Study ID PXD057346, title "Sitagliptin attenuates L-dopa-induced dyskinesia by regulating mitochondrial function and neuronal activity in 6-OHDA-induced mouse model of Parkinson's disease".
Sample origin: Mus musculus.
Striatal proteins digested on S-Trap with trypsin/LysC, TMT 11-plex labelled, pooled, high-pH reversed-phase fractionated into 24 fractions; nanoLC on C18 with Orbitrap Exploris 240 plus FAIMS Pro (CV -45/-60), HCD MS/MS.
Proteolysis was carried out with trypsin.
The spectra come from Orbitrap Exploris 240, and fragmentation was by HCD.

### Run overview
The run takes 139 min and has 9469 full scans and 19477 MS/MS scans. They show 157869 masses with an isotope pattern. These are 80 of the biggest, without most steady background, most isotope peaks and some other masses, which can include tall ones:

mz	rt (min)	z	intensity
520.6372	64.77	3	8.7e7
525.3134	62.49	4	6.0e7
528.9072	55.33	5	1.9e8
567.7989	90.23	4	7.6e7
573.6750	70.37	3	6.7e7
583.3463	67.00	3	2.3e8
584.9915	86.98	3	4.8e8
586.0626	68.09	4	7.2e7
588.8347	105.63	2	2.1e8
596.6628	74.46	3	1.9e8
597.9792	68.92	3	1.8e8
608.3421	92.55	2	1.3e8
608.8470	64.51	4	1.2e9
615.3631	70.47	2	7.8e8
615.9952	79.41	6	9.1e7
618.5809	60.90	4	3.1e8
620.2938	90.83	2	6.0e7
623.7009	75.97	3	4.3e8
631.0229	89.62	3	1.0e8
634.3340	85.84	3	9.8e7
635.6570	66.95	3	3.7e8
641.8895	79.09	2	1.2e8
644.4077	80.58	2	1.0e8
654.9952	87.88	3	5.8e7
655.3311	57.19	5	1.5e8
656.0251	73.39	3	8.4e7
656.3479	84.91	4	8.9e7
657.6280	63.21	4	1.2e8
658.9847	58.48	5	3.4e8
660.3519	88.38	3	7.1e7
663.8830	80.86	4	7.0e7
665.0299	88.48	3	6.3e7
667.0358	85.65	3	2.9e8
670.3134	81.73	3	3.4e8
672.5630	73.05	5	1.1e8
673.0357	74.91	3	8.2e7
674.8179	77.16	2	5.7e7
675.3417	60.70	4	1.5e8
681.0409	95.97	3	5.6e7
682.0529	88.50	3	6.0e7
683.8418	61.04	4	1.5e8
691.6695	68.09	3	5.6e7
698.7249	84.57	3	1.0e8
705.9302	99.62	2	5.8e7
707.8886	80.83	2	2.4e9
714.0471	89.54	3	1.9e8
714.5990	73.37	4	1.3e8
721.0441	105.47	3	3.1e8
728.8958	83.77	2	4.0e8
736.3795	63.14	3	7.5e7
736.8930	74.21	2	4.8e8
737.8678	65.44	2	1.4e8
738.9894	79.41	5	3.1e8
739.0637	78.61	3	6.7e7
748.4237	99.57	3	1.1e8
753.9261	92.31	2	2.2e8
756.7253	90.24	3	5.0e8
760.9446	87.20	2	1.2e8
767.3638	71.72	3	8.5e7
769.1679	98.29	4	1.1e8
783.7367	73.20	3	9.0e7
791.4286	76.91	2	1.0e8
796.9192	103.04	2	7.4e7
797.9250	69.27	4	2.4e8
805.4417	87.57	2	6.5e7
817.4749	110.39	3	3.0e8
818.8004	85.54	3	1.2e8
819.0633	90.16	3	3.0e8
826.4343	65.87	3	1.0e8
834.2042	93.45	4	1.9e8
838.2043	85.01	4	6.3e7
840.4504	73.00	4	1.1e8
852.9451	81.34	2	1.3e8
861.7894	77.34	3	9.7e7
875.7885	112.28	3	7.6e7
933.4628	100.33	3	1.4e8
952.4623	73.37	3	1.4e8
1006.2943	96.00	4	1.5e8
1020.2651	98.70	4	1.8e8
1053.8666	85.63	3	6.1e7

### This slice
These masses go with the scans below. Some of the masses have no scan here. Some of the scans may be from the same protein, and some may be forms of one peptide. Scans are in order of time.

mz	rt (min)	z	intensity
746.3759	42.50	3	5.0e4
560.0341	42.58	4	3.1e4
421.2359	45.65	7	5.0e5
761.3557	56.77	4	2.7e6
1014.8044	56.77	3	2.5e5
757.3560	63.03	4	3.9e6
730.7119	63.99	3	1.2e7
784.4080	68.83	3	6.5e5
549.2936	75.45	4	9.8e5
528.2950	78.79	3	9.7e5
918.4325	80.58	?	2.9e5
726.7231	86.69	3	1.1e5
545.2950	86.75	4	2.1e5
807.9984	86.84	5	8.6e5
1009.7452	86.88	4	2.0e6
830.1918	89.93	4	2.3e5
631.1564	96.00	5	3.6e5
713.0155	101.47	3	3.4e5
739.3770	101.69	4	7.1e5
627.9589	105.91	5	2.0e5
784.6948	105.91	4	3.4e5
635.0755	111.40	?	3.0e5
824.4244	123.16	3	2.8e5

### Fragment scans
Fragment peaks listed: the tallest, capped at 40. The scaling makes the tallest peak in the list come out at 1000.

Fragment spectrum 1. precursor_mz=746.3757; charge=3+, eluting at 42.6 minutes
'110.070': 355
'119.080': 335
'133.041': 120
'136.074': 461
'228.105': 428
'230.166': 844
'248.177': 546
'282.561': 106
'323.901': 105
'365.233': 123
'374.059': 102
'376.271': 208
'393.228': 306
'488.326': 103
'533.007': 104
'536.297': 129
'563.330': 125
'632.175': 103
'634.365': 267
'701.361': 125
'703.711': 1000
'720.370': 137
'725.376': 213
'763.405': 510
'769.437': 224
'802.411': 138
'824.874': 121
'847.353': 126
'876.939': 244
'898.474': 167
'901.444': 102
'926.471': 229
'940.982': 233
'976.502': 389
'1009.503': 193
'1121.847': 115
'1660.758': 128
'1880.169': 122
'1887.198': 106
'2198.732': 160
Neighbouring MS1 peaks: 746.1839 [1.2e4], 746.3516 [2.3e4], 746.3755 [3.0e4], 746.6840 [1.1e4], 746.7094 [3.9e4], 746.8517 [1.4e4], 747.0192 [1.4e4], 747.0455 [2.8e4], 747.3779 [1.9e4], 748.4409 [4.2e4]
Peptide candidates:
1. (+229.16)-YLGAEYM(+15.99)QSVGNM(+15.99)RK(+229.16) [90%]
From: Serotransferrin (Tf, Q921I1)
What each peak is:
'110.070': 355 ?
'119.080': 335 ?
'133.041': 120 ?
'136.074': 461 imm(Y)
'228.105': 428 ?
'230.166': 844 cleaved tag
'248.177': 546 ?
'282.561': 106 ?
'323.901': 105 ?
'365.233': 123 a(1)
'374.059': 102 ?
'376.271': 208 y(1)
'393.228': 306 b(1)
'488.326': 103 ?
'533.007': 104 ?
'536.297': 129 ?
'563.330': 125 b(3)
'632.175': 103 ?
'634.365': 267 b(4)
'701.361': 125 ?
'703.711': 1000 ?
'720.370': 137 ?
'725.376': 213 ?
'763.405': 510 b(5)
'769.437': 224 ?
'802.411': 138 ?
'824.874': 121 ?
'847.353': 126 ?
'876.939': 244 ?
'898.474': 167 a(6)
'901.444': 102 ?
'926.471': 229 b(6)
'940.982': 233 ?
'976.502': 389 ?
'1009.503': 193 b(7)-CH4SO
'1121.847': 115 ?
'1660.758': 128 ?
'1880.169': 122 ?
'1887.198': 106 ?
'2198.732': 160 ?

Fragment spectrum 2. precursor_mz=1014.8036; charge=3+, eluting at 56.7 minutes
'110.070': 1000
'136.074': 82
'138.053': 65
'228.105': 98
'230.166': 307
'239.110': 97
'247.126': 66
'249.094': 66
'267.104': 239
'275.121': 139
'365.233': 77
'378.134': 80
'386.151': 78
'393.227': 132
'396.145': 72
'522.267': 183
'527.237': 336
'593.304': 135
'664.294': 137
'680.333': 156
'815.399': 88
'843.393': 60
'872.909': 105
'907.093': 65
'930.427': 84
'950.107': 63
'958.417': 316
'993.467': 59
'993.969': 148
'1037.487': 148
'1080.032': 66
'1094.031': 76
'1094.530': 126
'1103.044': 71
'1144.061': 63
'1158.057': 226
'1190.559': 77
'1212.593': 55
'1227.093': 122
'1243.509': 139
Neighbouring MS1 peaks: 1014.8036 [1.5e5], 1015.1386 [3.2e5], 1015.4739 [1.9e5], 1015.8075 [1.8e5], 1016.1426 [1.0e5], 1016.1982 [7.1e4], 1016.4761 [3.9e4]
Peptide candidates:
1. (+229.16)-YEASYDM(+15.99)SDSGK(+229.16)LESLQHHEEL [90%]
From: ATP-dependent 6-phosphofructokinase, platelet type (Pfkp, Q9WUA3)
What each peak is:
'110.070': 1000 imm(H)
'136.074': 82 imm(Y)
'138.053': 65 ?
'228.105': 98 ?
'230.166': 307 cleaved tag
'239.110': 97 internal HE-CO
'247.126': 66 internal HH-CO
'249.094': 66 internal HE-H2O
'267.104': 239 internal HE
'275.121': 139 internal HH
'365.233': 77 a(1)
'378.134': 80 internal HEE-H2O
'386.151': 78 ?
'393.227': 132 b(1)
'396.145': 72 internal HEE
'522.267': 183 b(2)
'527.237': 336 y(4)
'593.304': 135 b(3)
'664.294': 137 y(5)
'680.333': 156 b(4)
'815.399': 88 a(5)
'843.393': 60 b(5)
'872.909': 105 ?
'907.093': 65 ?
'930.427': 84 a(6)
'950.107': 63 ?
'958.417': 316 b(6)
'993.467': 59 precursor-CH4SO^3
'993.969': 148 ?
'1037.487': 148 ?
'1080.032': 66 ?
'1094.031': 76 ?
'1094.530': 126 ?
'1103.044': 71 ?
'1144.061': 63 ?
'1158.057': 226 ?
'1190.559': 77 ?
'1212.593': 55 ?
'1227.093': 122 ?
'1243.509': 139 b(9)-CH4SO

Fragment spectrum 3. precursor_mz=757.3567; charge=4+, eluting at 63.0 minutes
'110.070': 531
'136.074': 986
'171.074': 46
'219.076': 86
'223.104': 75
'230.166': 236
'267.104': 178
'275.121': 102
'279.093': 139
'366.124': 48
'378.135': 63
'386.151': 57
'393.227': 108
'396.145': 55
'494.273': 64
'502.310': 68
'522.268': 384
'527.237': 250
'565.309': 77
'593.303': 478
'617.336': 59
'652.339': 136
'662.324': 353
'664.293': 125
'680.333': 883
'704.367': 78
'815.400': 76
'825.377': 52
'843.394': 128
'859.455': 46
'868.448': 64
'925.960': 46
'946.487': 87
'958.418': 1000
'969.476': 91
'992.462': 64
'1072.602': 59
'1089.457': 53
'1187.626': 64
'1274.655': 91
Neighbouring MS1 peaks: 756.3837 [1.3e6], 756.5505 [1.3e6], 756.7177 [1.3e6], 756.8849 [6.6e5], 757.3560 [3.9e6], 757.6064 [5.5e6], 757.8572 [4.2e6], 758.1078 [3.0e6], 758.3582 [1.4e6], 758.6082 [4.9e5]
Against scan 2, the neutral mass is about 15.99 Da lighter. Shared peaks include scan 2's b(1), b(2), b(3), b(4), b(5), b(6), y(4) and y(5).
Peptide candidates:
1. (+229.16)-YEASYDMSDSGK(+229.16)LESLQHHEEL [99%]
From: ATP-dependent 6-phosphofructokinase, platelet type (Pfkp, Q9WUA3)
What each peak is:
'110.070': 531 imm(H)
'136.074': 986 imm(Y)
'171.074': 46 ?
'219.076': 86 internal MS
'223.104': 75 ?
'230.166': 236 cleaved tag
'267.104': 178 internal HE
'275.121': 102 internal HH
'279.093': 139 internal YD
'366.124': 48 internal SYD
'378.135': 63 internal HEE-H2O
'386.151': 57 ?
'393.227': 108 b(1)
'396.145': 55 internal HEE
'494.273': 64 a(2)
'502.310': 68 internal SGK(+229.16)
'522.268': 384 b(2)
'527.237': 250 y(4)
'565.309': 77 a(3)
'593.303': 478 b(3)
'617.336': 59 internal DSGK(+229.16)
'652.339': 136 a(4)
'662.324': 353 b(4)-H2O
'664.293': 125 y(5)
'680.333': 883 b(4)
'704.367': 78 ?
'815.400': 76 a(5)
'825.377': 52 b(5)-H2O
'843.394': 128 b(5)
'859.455': 46 ?
'868.448': 64 y(13)^2
'925.960': 46 y(14)^2
'946.487': 87 ?
'958.418': 1000 b(6)
'969.476': 91 y(15)^2
'992.462': 64 y(8)
'1072.602': 59 ?
'1089.457': 53 b(7)
'1187.626': 64 ?
'1274.655': 91 ?

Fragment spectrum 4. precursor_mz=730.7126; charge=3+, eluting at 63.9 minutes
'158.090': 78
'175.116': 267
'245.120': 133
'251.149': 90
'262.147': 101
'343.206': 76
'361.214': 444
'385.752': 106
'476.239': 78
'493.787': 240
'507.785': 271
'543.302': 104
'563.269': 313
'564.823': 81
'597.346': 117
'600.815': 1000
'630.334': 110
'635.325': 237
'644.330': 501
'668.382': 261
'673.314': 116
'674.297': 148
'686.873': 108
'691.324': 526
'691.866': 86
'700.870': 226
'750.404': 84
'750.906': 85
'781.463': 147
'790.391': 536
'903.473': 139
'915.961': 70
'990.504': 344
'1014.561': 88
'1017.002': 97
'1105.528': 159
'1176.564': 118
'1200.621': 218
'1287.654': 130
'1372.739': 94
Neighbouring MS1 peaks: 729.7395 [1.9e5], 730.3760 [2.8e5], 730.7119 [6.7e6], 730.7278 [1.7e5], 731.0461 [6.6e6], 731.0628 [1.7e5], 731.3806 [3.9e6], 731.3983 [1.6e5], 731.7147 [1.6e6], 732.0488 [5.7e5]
Peptide candidates:
1. (+229.16)-DRLALSEADSLVQSDVSR [99%]
From: Mitochondrial import inner membrane translocase subunit Tim29 (Timm29, Q8BGX2)
What each peak is:
'158.090': 78 y(1)-NH3
'175.116': 267 y(1)
'245.120': 133 y(2)-NH3
'251.149': 90 b(2)^2
'262.147': 101 y(2)
'343.206': 76 y(3)-H2O
'361.214': 444 y(3)
'385.752': 106 ?
'476.239': 78 y(4)
'493.787': 240 ?
'507.785': 271 b(7)^2
'543.302': 104 b(8)^2
'563.269': 313 y(5)
'564.823': 81 ?
'597.346': 117 b(3)-NH3
'600.815': 1000 b(9)^2
'630.334': 110 ?
'635.325': 237 b(10)-H2O^2
'644.330': 501 b(10)^2
'668.382': 261 b(4)-NH3
'673.314': 116 y(6)-H2O
'674.297': 148 y(6)-NH3
'686.873': 108 ?
'691.324': 526 y(6)
'691.866': 86 b(11)-H2O^2
'700.870': 226 b(11)^2
'750.404': 84 b(12)^2
'750.906': 85 b(12)^2 13C
'781.463': 147 b(5)-NH3
'790.391': 536 y(7)
'903.473': 139 y(8)
'915.961': 70 ?
'990.504': 344 y(9)
'1014.561': 88 b(7)
'1017.002': 97 ?
'1105.528': 159 y(10)
'1176.564': 118 y(11)
'1200.621': 218 b(9)
'1287.654': 130 b(10)
'1372.739': 94 ?

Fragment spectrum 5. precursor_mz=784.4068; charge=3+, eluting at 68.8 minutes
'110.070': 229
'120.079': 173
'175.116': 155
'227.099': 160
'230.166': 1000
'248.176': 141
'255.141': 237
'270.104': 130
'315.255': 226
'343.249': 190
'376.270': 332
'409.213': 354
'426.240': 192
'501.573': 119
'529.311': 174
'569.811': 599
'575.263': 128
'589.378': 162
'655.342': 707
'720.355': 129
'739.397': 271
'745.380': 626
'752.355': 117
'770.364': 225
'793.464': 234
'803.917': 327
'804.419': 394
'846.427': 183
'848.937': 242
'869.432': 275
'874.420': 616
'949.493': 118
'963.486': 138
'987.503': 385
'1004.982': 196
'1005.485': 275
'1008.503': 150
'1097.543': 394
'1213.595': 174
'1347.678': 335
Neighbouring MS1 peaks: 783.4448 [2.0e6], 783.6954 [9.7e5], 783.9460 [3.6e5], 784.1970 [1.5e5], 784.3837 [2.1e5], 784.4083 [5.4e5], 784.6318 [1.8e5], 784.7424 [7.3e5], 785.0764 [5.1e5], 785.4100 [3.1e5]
Peptide candidates:
1. (+229.16)-IGETDELPEIRVDAASPGPR [99%]
From: Bridge-like lipid transfer protein family member 1 (Bltp1, A2AAE1)
What each peak is:
'110.070': 229 ?
'120.079': 173 ?
'175.116': 155 y(1)
'227.099': 160 internal PE
'230.166': 1000 cleaved tag
'248.176': 141 ?
'255.141': 237 y(2)-NH3
'270.104': 130 ?
'315.255': 226 a(1)
'343.249': 190 b(1)
'376.270': 332 ?
'409.213': 354 y(4)-NH3
'426.240': 192 y(4)
'501.573': 119 ?
'529.311': 174 b(3)
'569.811': 599 y(11)^2
'575.263': 128 ?
'589.378': 162 ?
'655.342': 707 y(7)
'720.355': 129 ?
'739.397': 271 y(14)^2
'745.380': 626 b(5)
'752.355': 117 y(8)-H2O
'770.364': 225 y(8)
'793.464': 234 ?
'803.917': 327 y(15)^2
'804.419': 394 y(15)^2 13C
'846.427': 183 a(6)
'848.937': 242 b(13)^2
'869.432': 275 y(9)
'874.420': 616 b(6)
'949.493': 118 ?
'963.486': 138 b(16)^2
'987.503': 385 b(7)
'1004.982': 196 y(19)^2
'1005.485': 275 y(19)^2 13C
'1008.503': 150 y(10)-NH3
'1097.543': 394 ?
'1213.595': 174 b(9)
'1347.678': 335 y(13)-NH3

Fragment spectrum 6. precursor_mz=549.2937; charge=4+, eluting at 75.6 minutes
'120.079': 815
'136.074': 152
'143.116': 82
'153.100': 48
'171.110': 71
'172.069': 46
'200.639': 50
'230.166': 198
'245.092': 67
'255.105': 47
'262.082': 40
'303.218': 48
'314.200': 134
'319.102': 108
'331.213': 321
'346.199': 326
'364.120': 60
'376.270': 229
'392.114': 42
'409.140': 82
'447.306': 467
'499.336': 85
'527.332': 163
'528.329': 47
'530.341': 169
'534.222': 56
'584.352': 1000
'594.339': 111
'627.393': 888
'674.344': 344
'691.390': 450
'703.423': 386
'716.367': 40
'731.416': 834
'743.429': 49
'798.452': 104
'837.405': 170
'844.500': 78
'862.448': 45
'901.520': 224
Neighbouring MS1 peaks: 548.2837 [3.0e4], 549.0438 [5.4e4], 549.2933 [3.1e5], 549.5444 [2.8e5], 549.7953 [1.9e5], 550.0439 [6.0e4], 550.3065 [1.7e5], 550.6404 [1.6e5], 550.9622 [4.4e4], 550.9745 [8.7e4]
Peptide candidates:
1. (+229.16)-TPVGFIGLGNM(+15.99)GNPM(+15.99)AK(+229.16) [99%]
From: 3-hydroxyisobutyrate dehydrogenase, mitochondrial (Hibadh, Q99L13)
What each peak is:
'120.079': 815 imm(F)
'136.074': 152 ?
'143.116': 82 internal IG-CO
'153.100': 48 ?
'171.110': 71 internal IG
'172.069': 46 internal GN
'200.639': 50 ?
'230.166': 198 cleaved tag
'245.092': 67 internal PM(+15.99)
'255.105': 47 ?
'262.082': 40 internal NM(+15.99)
'303.218': 48 a(1)
'314.200': 134 y(4)-CH4SO^2
'319.102': 108 internal GNM(+15.99)
'331.213': 321 b(1)
'346.199': 326 y(4)^2
'364.120': 60 ?
'376.270': 229 y(1)
'392.114': 42 ?
'409.140': 82 ?
'447.306': 467 y(2)
'499.336': 85 a(3)
'527.332': 163 b(3)
'528.329': 47 ?
'530.341': 169 y(3)-CH4SO
'534.222': 56 ?
'584.352': 1000 b(4)
'594.339': 111 y(3)
'627.393': 888 y(4)-CH4SO
'674.344': 344 ?
'691.390': 450 y(4)
'703.423': 386 a(5)
'716.367': 40 ?
'731.416': 834 b(5)
'743.429': 49 ?
'798.452': 104 y(6)-CH4SO
'837.405': 170 ?
'844.500': 78 b(6)
'862.448': 45 y(6)
'901.520': 224 b(7)

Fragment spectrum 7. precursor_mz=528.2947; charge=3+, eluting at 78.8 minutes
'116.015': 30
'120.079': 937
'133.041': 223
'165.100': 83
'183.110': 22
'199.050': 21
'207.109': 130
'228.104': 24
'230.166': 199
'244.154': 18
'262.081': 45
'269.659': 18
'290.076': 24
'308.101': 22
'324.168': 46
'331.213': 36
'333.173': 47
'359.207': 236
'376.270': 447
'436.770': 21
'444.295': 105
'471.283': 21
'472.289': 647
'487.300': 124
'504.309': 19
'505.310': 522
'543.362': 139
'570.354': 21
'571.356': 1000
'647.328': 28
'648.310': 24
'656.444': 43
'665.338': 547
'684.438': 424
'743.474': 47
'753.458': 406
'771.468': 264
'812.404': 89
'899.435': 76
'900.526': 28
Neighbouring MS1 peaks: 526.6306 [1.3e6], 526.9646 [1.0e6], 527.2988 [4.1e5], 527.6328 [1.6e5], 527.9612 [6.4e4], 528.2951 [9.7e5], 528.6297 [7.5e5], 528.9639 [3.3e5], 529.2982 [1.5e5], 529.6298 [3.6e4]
Peptide candidates:
1. (+229.16)-ELVLSFC(+57.02)EK(+229.16) [99%]
From: BRCA2 and CDKN1A-interacting protein (Bccip, Q9CWI3)
What each peak is:
'116.015': 30 ?
'120.079': 937 imm(F)
'133.041': 223 imm(C(cam))
'165.100': 83 ?
'183.110': 22 ?
'199.050': 21 ?
'207.109': 130 ?
'228.104': 24 ?
'230.166': 199 cleaved tag
'244.154': 18 y(2)-H2O^2
'262.081': 45 internal C(+57.02)E-CO
'269.659': 18 ?
'290.076': 24 internal C(+57.02)E
'308.101': 22 internal FC(+57.02)
'324.168': 46 y(3)-H2O^2
'331.213': 36 a(1)
'333.173': 47 y(3)^2
'359.207': 236 b(1)
'376.270': 447 y(1)
'436.770': 21 ?
'444.295': 105 a(2)
'471.283': 21 ?
'472.289': 647 b(2)
'487.300': 124 y(2)-H2O
'504.309': 19 ?
'505.310': 522 y(2)
'543.362': 139 a(3)
'570.354': 21 ?
'571.356': 1000 b(3)
'647.328': 28 y(3)-H2O
'648.310': 24 y(3)-NH3
'656.444': 43 a(4)
'665.338': 547 y(3)
'684.438': 424 b(4)
'743.474': 47 a(5)
'753.458': 406 b(5)-H2O
'771.468': 264 b(5)
'812.404': 89 y(4)
'899.435': 76 y(5)
'900.526': 28 b(6)-H2O

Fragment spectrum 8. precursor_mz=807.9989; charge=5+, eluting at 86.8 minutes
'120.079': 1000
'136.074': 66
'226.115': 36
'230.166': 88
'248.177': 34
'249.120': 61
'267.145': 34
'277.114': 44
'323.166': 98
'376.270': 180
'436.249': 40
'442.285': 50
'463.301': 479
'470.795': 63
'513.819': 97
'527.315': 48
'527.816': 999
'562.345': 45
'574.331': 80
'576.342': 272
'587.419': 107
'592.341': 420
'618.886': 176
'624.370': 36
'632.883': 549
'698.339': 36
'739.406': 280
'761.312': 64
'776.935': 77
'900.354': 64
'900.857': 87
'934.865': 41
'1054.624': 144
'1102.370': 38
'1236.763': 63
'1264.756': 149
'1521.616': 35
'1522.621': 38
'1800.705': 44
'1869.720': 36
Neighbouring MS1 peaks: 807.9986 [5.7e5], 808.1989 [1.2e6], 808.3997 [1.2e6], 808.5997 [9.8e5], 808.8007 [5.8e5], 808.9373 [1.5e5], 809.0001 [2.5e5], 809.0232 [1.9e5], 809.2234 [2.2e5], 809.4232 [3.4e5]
Peptide candidates:
1. (+229.16)-K(+229.16)PAQGNPLPPQIFN(+0.98)GDRYC(+57.02)GDYDSFFESK(+229.16) [75%]
2. (+229.16)-K(+229.16)PAQGNPLPPQIFNGDRYC(+57.02)GDYDSFFESK(+229.16) selected as M+1 [10%]
From: SH3 domain-binding glutamic acid-rich-like protein 2 (Sh3bgrl2, Q8BG73)
What each peak is under the best match:
'120.079': 1000 imm(F)
'136.074': 66 imm(Y)
'226.115': 36 internal PQ
'230.166': 88 cleaved tag
'248.177': 34 ?
'249.120': 61 internal FE-CO
'267.145': 34 ?
'277.114': 44 internal FE
'323.166': 98 internal PPQ
'376.270': 180 y(1)
'436.249': 40 internal LPPQ
'442.285': 50 b(4)^2
'463.301': 479 y(2)
'470.795': 63 b(5)^2
'513.819': 97 ?
'527.315': 48 ?
'527.816': 999 b(6)^2
'562.345': 45 ?
'574.331': 80 y(3)-H2O
'576.342': 272 b(7)^2
'587.419': 107 b(1)
'592.341': 420 y(3)
'618.886': 176 ?
'624.370': 36 b(8)-NH3^2
'632.883': 549 b(8)^2
'698.339': 36 internal PPQIFN(+0.98)
'739.406': 280 y(4)
'761.312': 64 ?
'776.935': 77 ?
'900.354': 64 ?
'900.857': 87 ?
'934.865': 41 ?
'1054.624': 144 b(6)
'1102.370': 38 ?
'1236.763': 63 a(8)
'1264.756': 149 b(8)
'1521.616': 35 ?
'1522.621': 38 ?
'1800.705': 44 ?
'1869.720': 36 ?

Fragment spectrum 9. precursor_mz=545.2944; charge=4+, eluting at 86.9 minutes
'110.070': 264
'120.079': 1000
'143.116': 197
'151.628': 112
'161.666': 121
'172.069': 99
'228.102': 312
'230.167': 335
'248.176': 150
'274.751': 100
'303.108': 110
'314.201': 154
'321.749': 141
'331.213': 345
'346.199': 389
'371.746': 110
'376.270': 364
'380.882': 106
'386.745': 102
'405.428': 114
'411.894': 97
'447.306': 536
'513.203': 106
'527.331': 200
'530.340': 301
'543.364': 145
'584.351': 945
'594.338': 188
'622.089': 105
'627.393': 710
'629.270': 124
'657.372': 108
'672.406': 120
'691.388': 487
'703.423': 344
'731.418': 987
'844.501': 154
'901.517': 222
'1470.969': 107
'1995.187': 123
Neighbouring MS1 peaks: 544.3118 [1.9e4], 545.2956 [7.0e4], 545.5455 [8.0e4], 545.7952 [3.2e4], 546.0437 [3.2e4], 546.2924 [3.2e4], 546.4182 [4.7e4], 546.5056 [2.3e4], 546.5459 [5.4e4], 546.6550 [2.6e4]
Compared with scan 6, this peptide measures about 16.00 Da lighter. The peaks in common include that scan's b(5), b(6), b(7), y(1), y(2), y(3), y(4) and y(4)^2.
Peptide candidates:
1. (+229.16)-TPVGFIGLGNMGNPM(+15.99)AK(+229.16) [99%]
From: 3-hydroxyisobutyrate dehydrogenase, mitochondrial (Hibadh, Q99L13)
What each peak is:
'110.070': 264 ?
'120.079': 1000 imm(F)
'143.116': 197 ?
'151.628': 112 ?
'161.666': 121 ?
'172.069': 99 internal GN
'228.102': 312 ?
'230.167': 335 cleaved tag
'248.176': 150 ?
'274.751': 100 ?
'303.108': 110 internal GNM
'314.201': 154 y(4)-CH4SO^2
'321.749': 141 ?
'331.213': 345 b(1)
'346.199': 389 y(4)^2
'371.746': 110 ?
'376.270': 364 y(1)
'380.882': 106 ?
'386.745': 102 ?
'405.428': 114 ?
'411.894': 97 ?
'447.306': 536 y(2)
'513.203': 106 ?
'527.331': 200 b(3)
'530.340': 301 y(3)-CH4SO
'543.364': 145 ?
'584.351': 945 b(4)
'594.338': 188 y(3)
'622.089': 105 ?
'627.393': 710 y(4)-CH4SO
'629.270': 124 ?
'657.372': 108 ?
'672.406': 120 ?
'691.388': 487 y(4)
'703.423': 344 a(5)
'731.418': 987 b(5)
'844.501': 154 b(6)
'901.517': 222 b(7)
'1470.969': 107 ?
'1995.187': 123 ?

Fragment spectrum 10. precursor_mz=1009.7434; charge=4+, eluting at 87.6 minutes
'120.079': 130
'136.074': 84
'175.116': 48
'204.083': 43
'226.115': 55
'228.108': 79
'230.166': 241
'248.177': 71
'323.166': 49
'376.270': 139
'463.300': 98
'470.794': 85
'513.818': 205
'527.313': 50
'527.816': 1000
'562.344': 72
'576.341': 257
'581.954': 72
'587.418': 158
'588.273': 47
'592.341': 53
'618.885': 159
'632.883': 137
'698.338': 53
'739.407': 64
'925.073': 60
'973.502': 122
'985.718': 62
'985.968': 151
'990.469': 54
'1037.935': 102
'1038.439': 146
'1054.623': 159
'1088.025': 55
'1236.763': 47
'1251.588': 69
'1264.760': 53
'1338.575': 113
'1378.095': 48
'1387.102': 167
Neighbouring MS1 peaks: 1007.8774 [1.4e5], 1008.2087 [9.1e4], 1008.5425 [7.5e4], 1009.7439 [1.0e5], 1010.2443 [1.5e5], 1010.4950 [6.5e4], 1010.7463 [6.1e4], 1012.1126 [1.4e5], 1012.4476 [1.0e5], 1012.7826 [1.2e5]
Peptide candidates:
1. (+229.16)-K(+229.16)PAQGNPLPPQIFN(+0.98)GDRYC(+57.02)GDYDSFFESK(+229.16) [85%]
From: SH3 domain-binding glutamic acid-rich-like protein 2 (Sh3bgrl2, Q8BG73)
What each peak is:
'120.079': 130 imm(F)
'136.074': 84 imm(Y)
'175.116': 48 ?
'204.083': 43 ?
'226.115': 55 internal PQ
'228.108': 79 ?
'230.166': 241 cleaved tag
'248.177': 71 ?
'323.166': 49 internal PPQ
'376.270': 139 y(1)
'463.300': 98 y(2)
'470.794': 85 b(5)^2
'513.818': 205 ?
'527.313': 50 ?
'527.816': 1000 b(6)^2
'562.344': 72 ?
'576.341': 257 b(7)^2
'581.954': 72 ?
'587.418': 158 b(1)
'588.273': 47 ?
'592.341': 53 y(3)
'618.885': 159 ?
'632.883': 137 b(8)^2
'698.338': 53 internal PPQIFN(+0.98)
'739.407': 64 y(4)
'925.073': 60 ?
'973.502': 122 y(6)
'985.718': 62 ?
'985.968': 151 ?
'990.469': 54 ?
'1037.935': 102 y(15)^2
'1038.439': 146 y(15)^2 13C
'1054.623': 159 b(6)
'1088.025': 55 ?
'1236.763': 47 a(8)
'1251.588': 69 y(8)
'1264.760': 53 b(8)
'1338.575': 113 ?
'1378.095': 48 y(21)-NH3^2
'1387.102': 167 ?

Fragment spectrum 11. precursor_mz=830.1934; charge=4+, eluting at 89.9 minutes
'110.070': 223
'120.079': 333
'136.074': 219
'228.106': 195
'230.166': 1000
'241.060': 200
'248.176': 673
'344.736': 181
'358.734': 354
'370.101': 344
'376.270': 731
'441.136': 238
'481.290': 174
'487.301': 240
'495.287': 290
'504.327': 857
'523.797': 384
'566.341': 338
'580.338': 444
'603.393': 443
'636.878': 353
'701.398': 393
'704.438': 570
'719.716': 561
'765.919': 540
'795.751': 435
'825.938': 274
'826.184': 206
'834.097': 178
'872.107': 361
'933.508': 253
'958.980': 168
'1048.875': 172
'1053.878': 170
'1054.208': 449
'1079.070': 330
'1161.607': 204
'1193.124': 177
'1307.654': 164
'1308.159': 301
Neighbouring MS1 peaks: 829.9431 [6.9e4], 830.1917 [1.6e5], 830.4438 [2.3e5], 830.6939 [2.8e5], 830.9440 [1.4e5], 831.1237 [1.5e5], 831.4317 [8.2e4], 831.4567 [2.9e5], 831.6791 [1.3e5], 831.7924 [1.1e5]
Peptide candidates:
1. (+229.16)-K(+229.16)EWSGLLEELARNGDIDNDTVQK(+229.16) [99%]
From: ATP-dependent 6-phosphofructokinase, platelet type (Pfkp, Q9WUA3)
What each peak is:
'110.070': 223 ?
'120.079': 333 ?
'136.074': 219 ?
'228.106': 195 ?
'230.166': 1000 cleaved tag
'241.060': 200 ?
'248.176': 673 ?
'344.736': 181 ?
'358.734': 354 b(2)^2
'370.101': 344 ?
'376.270': 731 y(1)
'441.136': 238 ?
'481.290': 174 ?
'487.301': 240 y(2)-NH3
'495.287': 290 b(4)^2
'504.327': 857 y(2)
'523.797': 384 b(5)^2
'566.341': 338 ?
'580.338': 444 b(6)^2
'603.393': 443 y(3)
'636.878': 353 b(7)^2
'701.398': 393 b(8)^2
'704.438': 570 y(4)
'719.716': 561 b(15)^3
'765.919': 540 b(9)^2
'795.751': 435 b(17)^3
'825.938': 274 precursor-NH3^4
'826.184': 206 precursor-NH3^4 13C
'834.097': 178 ?
'872.107': 361 b(19)^3
'933.508': 253 y(6)
'958.980': 168 y(15)^2
'1048.875': 172 ?
'1053.878': 170 ?
'1054.208': 449 ?
'1079.070': 330 b(15)^2
'1161.607': 204 y(8)
'1193.124': 177 b(17)^2
'1307.654': 164 b(19)^2
'1308.159': 301 b(19)^2 13C

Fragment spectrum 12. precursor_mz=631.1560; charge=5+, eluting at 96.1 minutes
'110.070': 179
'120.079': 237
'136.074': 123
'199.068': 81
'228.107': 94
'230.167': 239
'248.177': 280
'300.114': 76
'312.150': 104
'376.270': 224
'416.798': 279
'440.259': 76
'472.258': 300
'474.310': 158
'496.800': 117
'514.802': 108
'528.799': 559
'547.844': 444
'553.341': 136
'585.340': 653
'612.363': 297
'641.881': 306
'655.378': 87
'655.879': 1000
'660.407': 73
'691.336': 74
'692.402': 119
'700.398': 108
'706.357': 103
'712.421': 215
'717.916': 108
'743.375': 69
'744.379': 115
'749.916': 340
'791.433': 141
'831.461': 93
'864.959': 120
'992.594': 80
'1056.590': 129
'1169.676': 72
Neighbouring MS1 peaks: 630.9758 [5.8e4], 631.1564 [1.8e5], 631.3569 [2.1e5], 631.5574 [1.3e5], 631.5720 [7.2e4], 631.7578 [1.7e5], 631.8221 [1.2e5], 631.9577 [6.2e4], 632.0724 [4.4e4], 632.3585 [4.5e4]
Peptide candidates:
1. (+229.16)-RM(+15.99)EPIAIIITDTEISEFDVK(+229.16)K(+229.16) [99%]
From: A-kinase anchor protein 5 (Akap5, D3YVF0)
What each peak is:
'110.070': 179 ?
'120.079': 237 imm(F)
'136.074': 123 ?
'199.068': 81 ?
'228.107': 94 ?
'230.167': 239 cleaved tag
'248.177': 280 ?
'300.114': 76 ?
'312.150': 104 ?
'376.270': 224 y(1)
'416.798': 279 y(3)^2
'440.259': 76 ?
'472.258': 300 b(6)^2
'474.310': 158 y(4)^2
'496.800': 117 ?
'514.802': 108 ?
'528.799': 559 b(7)^2
'547.844': 444 y(5)^2
'553.341': 136 ?
'585.340': 653 b(8)^2
'612.363': 297 y(6)^2
'641.881': 306 b(9)^2
'655.378': 87 ?
'655.879': 1000 y(7)^2
'660.407': 73 ?
'691.336': 74 ?
'692.402': 119 b(10)^2
'700.398': 108 ?
'706.357': 103 ?
'712.421': 215 y(8)^2
'717.916': 108 ?
'743.375': 69 ?
'744.379': 115 ?
'749.916': 340 b(11)^2
'791.433': 141 b(12)-H2O^2
'831.461': 93 ?
'864.959': 120 b(13)^2
'992.594': 80 b(7)-CH4SO
'1056.590': 129 b(7)
'1169.676': 72 b(8)

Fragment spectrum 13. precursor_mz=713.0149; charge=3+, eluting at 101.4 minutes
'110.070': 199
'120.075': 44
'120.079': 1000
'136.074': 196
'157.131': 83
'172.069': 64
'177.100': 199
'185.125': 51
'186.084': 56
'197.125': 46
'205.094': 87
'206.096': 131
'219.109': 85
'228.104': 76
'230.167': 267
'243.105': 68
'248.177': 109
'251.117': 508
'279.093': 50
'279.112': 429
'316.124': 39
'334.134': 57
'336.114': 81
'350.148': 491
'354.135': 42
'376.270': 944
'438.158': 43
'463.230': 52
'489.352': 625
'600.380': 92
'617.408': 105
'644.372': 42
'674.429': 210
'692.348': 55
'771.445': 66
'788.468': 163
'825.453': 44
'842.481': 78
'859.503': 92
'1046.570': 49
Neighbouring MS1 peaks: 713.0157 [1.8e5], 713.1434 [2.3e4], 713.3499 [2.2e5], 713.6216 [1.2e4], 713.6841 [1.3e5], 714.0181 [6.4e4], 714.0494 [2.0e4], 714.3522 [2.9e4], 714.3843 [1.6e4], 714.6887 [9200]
Peptide candidates:
1. MFAIYDGFEGFANGQIK(+229.16) [99%]
From: ATP-dependent 6-phosphofructokinase, platelet type (Pfkp, Q9WUA3)
What each peak is:
'110.070': 199 ?
'120.075': 44 ?
'120.079': 1000 imm(F)
'136.074': 196 imm(Y)
'157.131': 83 internal AI-CO
'172.069': 64 internal NG
'177.100': 199 internal GF-CO
'185.125': 51 internal AI
'186.084': 56 internal AN
'197.125': 46 ?
'205.094': 87 internal GF
'206.096': 131 ?
'219.109': 85 internal FA
'228.104': 76 ?
'230.167': 267 cleaved tag
'243.105': 68 internal ANG
'248.177': 109 ?
'251.117': 508 a(2)
'279.093': 50 internal YD
'279.112': 429 b(2)
'316.124': 39 internal GFE-H2O
'334.134': 57 internal GFE
'336.114': 81 internal YDG
'350.148': 491 b(3)
'354.135': 42 ?
'376.270': 944 y(1)
'438.158': 43 ?
'463.230': 52 b(4)
'489.352': 625 y(2)
'600.380': 92 y(3)-NH3
'617.408': 105 y(3)
'644.372': 42 ?
'674.429': 210 y(4)
'692.348': 55 ?
'771.445': 66 y(5)-NH3
'788.468': 163 y(5)
'825.453': 44 ?
'842.481': 78 y(6)-NH3
'859.503': 92 y(6)
'1046.570': 49 y(8)-NH3

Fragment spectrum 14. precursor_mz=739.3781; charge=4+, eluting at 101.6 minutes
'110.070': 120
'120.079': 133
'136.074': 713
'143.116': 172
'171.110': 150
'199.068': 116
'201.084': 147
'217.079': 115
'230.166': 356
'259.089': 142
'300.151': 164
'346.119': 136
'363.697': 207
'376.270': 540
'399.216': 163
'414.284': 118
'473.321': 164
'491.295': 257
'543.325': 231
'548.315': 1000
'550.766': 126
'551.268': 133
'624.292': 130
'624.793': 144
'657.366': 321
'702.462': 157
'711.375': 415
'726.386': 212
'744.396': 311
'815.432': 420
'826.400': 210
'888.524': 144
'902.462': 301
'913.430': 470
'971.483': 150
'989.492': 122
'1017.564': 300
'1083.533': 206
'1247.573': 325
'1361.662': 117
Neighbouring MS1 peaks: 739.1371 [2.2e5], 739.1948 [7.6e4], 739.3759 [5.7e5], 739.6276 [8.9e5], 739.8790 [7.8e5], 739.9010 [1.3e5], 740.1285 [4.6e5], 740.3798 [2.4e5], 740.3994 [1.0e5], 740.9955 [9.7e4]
Peptide candidates:
1. (+229.16)-LAENSASSEELLVAEVGISDYGDK(+229.16) [99%]
From: Endoplasmic reticulum resident protein 29 (Erp29, P57759)
What each peak is:
'110.070': 120 ?
'120.079': 133 ?
'136.074': 713 imm(Y)
'143.116': 172 internal VA-CO
'171.110': 150 internal VA
'199.068': 116 internal SE-H2O
'201.084': 147 internal AE
'217.079': 115 internal SE
'230.166': 356 cleaved tag
'259.089': 142 internal EE
'300.151': 164 internal VAE
'346.119': 136 internal SEE
'363.697': 207 ?
'376.270': 540 y(1)
'399.216': 163 internal VAEV
'414.284': 118 b(2)
'473.321': 164 ?
'491.295': 257 y(2)
'543.325': 231 b(3)
'548.315': 1000 y(3)
'550.766': 126 ?
'551.268': 133 ?
'624.292': 130 ?
'624.793': 144 ?
'657.366': 321 b(4)
'702.462': 157 ?
'711.375': 415 y(4)
'726.386': 212 b(5)-H2O
'744.396': 311 b(5)
'815.432': 420 b(6)
'826.400': 210 y(5)
'888.524': 144 ?
'902.462': 301 b(7)
'913.430': 470 y(6)
'971.483': 150 b(8)-H2O
'989.492': 122 b(8)
'1017.564': 300 ?
'1083.533': 206 y(8)
'1247.573': 325 b(10)
'1361.662': 117 ?

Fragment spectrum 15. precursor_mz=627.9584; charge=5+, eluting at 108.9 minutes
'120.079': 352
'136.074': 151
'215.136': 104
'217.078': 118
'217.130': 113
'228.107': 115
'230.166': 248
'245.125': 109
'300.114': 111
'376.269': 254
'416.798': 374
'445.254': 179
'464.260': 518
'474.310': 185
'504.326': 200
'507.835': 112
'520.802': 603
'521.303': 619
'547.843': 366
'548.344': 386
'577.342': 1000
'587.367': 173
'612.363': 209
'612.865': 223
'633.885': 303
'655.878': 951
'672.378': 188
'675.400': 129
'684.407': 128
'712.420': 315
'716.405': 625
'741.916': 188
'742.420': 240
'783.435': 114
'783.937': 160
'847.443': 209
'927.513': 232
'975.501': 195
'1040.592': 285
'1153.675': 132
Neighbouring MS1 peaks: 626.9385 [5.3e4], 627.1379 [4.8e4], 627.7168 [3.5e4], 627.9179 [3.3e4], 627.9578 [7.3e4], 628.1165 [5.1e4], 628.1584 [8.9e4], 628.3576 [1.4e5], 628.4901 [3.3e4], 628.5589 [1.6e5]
Compared with scan 12, this peptide measures about 15.99 Da lighter. Shared peaks include that scan's y(1), y(3)^2, y(4)^2, y(5)^2, y(6)^2, y(7)^2 and y(8)^2. Shifted by that mass, divided by the ion's charge: that scan's b(6)^2 to 464.260, b(7) to 1040.592, b(7)^2 to 520.802, b(8) to 1153.675, b(8)^2 to 577.342.
Peptide candidates:
1. (+229.16)-RMEPIAIIITDTEISEFDVK(+229.16)K(+229.16) [99%]
From: A-kinase anchor protein 5 (Akap5, D3YVF0)
What each peak is:
'120.079': 352 imm(F)
'136.074': 151 ?
'215.136': 104 internal IT
'217.078': 118 internal TD
'217.130': 113 ?
'228.107': 115 ?
'230.166': 248 cleaved tag
'245.125': 109 ?
'300.114': 111 ?
'376.269': 254 y(1)
'416.798': 374 y(3)^2
'445.254': 179 ?
'464.260': 518 b(6)^2
'474.310': 185 y(4)^2
'504.326': 200 ?
'507.835': 112 ?
'520.802': 603 b(7)^2
'521.303': 619 b(7)^2 13C
'547.843': 366 y(5)^2
'548.344': 386 y(5)^2 13C
'577.342': 1000 b(8)^2
'587.367': 173 ?
'612.363': 209 y(6)^2
'612.865': 223 y(6)^2 13C
'633.885': 303 b(9)^2
'655.878': 951 y(7)^2
'672.378': 188 ?
'675.400': 129 b(10)-H2O^2
'684.407': 128 b(10)^2
'712.420': 315 y(8)^2
'716.405': 625 ?
'741.916': 188 b(11)^2
'742.420': 240 b(11)^2 13C
'783.435': 114 b(12)-H2O^2
'783.937': 160 b(12)-H2O^2 13C
'847.443': 209 ?
'927.513': 232 b(6)
'975.501': 195 ?
'1040.592': 285 b(7)
'1153.675': 132 b(8)

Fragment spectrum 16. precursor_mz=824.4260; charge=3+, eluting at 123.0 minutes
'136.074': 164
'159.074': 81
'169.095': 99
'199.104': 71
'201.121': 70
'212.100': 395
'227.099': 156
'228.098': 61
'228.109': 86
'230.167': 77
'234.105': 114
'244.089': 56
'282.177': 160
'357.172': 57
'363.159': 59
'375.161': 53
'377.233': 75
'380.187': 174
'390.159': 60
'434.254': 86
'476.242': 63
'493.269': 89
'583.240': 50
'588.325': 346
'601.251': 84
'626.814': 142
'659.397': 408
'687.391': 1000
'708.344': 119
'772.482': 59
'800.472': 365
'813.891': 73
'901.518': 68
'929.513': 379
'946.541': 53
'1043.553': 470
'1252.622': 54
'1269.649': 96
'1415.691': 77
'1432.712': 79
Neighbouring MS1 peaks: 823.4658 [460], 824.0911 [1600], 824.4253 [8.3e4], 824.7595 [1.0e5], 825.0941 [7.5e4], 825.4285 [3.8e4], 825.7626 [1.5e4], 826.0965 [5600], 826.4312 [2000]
Peptide candidates:
1. (+229.16)-FGPGVIENPEYPNPALLSLTGG [90%]
From: Ribitol 5-phosphate transferase FKRP (Fkrp, Q8CG64)
What each peak is:
'136.074': 164 imm(Y)
'159.074': 81 internal TG
'169.095': 99 internal PA
'199.104': 71 internal PE-CO
'201.121': 70 internal LS
'212.100': 395 internal NP
'227.099': 156 internal PE
'228.098': 61 ?
'228.109': 86 ?
'230.167': 77 cleaved tag
'234.105': 114 y(3)
'244.089': 56 internal EN
'282.177': 160 internal PAL
'357.172': 57 internal IEN
'363.159': 59 ?
'375.161': 53 internal YPN
'377.233': 75 b(1)
'380.187': 174 internal PNPA
'390.159': 60 internal PEY
'434.254': 86 b(2)
'476.242': 63 ?
'493.269': 89 internal PNPAL
'583.240': 50 ?
'588.325': 346 b(4)
'601.251': 84 internal PEYPN
'626.814': 142 ?
'659.397': 408 a(5)
'687.391': 1000 b(5)
'708.344': 119 ?
'772.482': 59 a(6)
'800.472': 365 b(6)
'813.891': 73 ?
'901.518': 68 a(7)
'929.513': 379 b(7)
'946.541': 53 ?
'1043.553': 470 b(8)
'1252.622': 54 b(10)-NH3
'1269.649': 96 b(10)
'1415.691': 77 b(11)-NH3
'1432.712': 79 b(11)

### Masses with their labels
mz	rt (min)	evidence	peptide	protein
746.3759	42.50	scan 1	(+229.16)-YLGAEYM(+15.99)QSVGNM(+15.99)RK(+229.16)	Tf
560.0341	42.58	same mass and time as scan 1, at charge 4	(+229.16)-YLGAEYM(+15.99)QSVGNM(+15.99)RK(+229.16)	Tf
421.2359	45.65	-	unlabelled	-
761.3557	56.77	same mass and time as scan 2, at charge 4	(+229.16)-YEASYDM(+15.99)SDSGK(+229.16)LESLQHHEEL	Pfkp
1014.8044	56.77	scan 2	(+229.16)-YEASYDM(+15.99)SDSGK(+229.16)LESLQHHEEL	Pfkp
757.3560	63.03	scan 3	(+229.16)-YEASYDMSDSGK(+229.16)LESLQHHEEL	Pfkp
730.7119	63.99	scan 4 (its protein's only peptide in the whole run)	(+229.16)-DRLALSEADSLVQSDVSR	Timm29 (rests on one peptide)
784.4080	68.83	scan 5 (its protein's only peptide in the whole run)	(+229.16)-IGETDELPEIRVDAASPGPR	Bltp1 (rests on one peptide)
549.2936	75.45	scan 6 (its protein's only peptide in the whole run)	(+229.16)-TPVGFIGLGNM(+15.99)GNPM(+15.99)AK(+229.16)	Hibadh (rests on one peptide)
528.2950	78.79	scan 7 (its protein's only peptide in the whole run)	(+229.16)-ELVLSFC(+57.02)EK(+229.16)	Bccip (rests on one peptide)
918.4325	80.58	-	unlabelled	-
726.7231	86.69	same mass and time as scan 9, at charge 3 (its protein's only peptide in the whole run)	(+229.16)-TPVGFIGLGNMGNPM(+15.99)AK(+229.16)	Hibadh (rests on one peptide)
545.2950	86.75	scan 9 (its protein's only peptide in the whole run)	(+229.16)-TPVGFIGLGNMGNPM(+15.99)AK(+229.16)	Hibadh (rests on one peptide)
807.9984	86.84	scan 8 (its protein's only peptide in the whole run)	(+229.16)-K(+229.16)PAQGNPLPPQIFN(+0.98)GDRYC(+57.02)GDYDSFFESK(+229.16) (uncertain)	Sh3bgrl2 (rests on one peptide)
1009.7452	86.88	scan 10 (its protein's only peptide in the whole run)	(+229.16)-K(+229.16)PAQGNPLPPQIFN(+0.98)GDRYC(+57.02)GDYDSFFESK(+229.16)	Sh3bgrl2 (rests on one peptide)
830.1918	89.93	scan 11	(+229.16)-K(+229.16)EWSGLLEELARNGDIDNDTVQK(+229.16)	Pfkp
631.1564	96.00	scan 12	(+229.16)-RM(+15.99)EPIAIIITDTEISEFDVK(+229.16)K(+229.16)	Akap5
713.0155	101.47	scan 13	MFAIYDGFEGFANGQIK(+229.16)	Pfkp
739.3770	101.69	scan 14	(+229.16)-LAENSASSEELLVAEVGISDYGDK(+229.16)	Erp29
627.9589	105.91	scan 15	(+229.16)-RMEPIAIIITDTEISEFDVK(+229.16)K(+229.16)	Akap5
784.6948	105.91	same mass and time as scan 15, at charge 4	(+229.16)-RMEPIAIIITDTEISEFDVK(+229.16)K(+229.16)	Akap5
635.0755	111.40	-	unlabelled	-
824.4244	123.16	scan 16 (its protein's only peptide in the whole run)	(+229.16)-FGPGVIENPEYPNPALLSLTGG	Fkrp (rests on one peptide)

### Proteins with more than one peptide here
- Scans 2, 3, 11 and 13: 3 peptides of ATP-dependent 6-phosphofructokinase, platelet type (Pfkp, Q9WUA3). These scans cover residues 138-160, 442-458 and 763-784 of its 784 residues.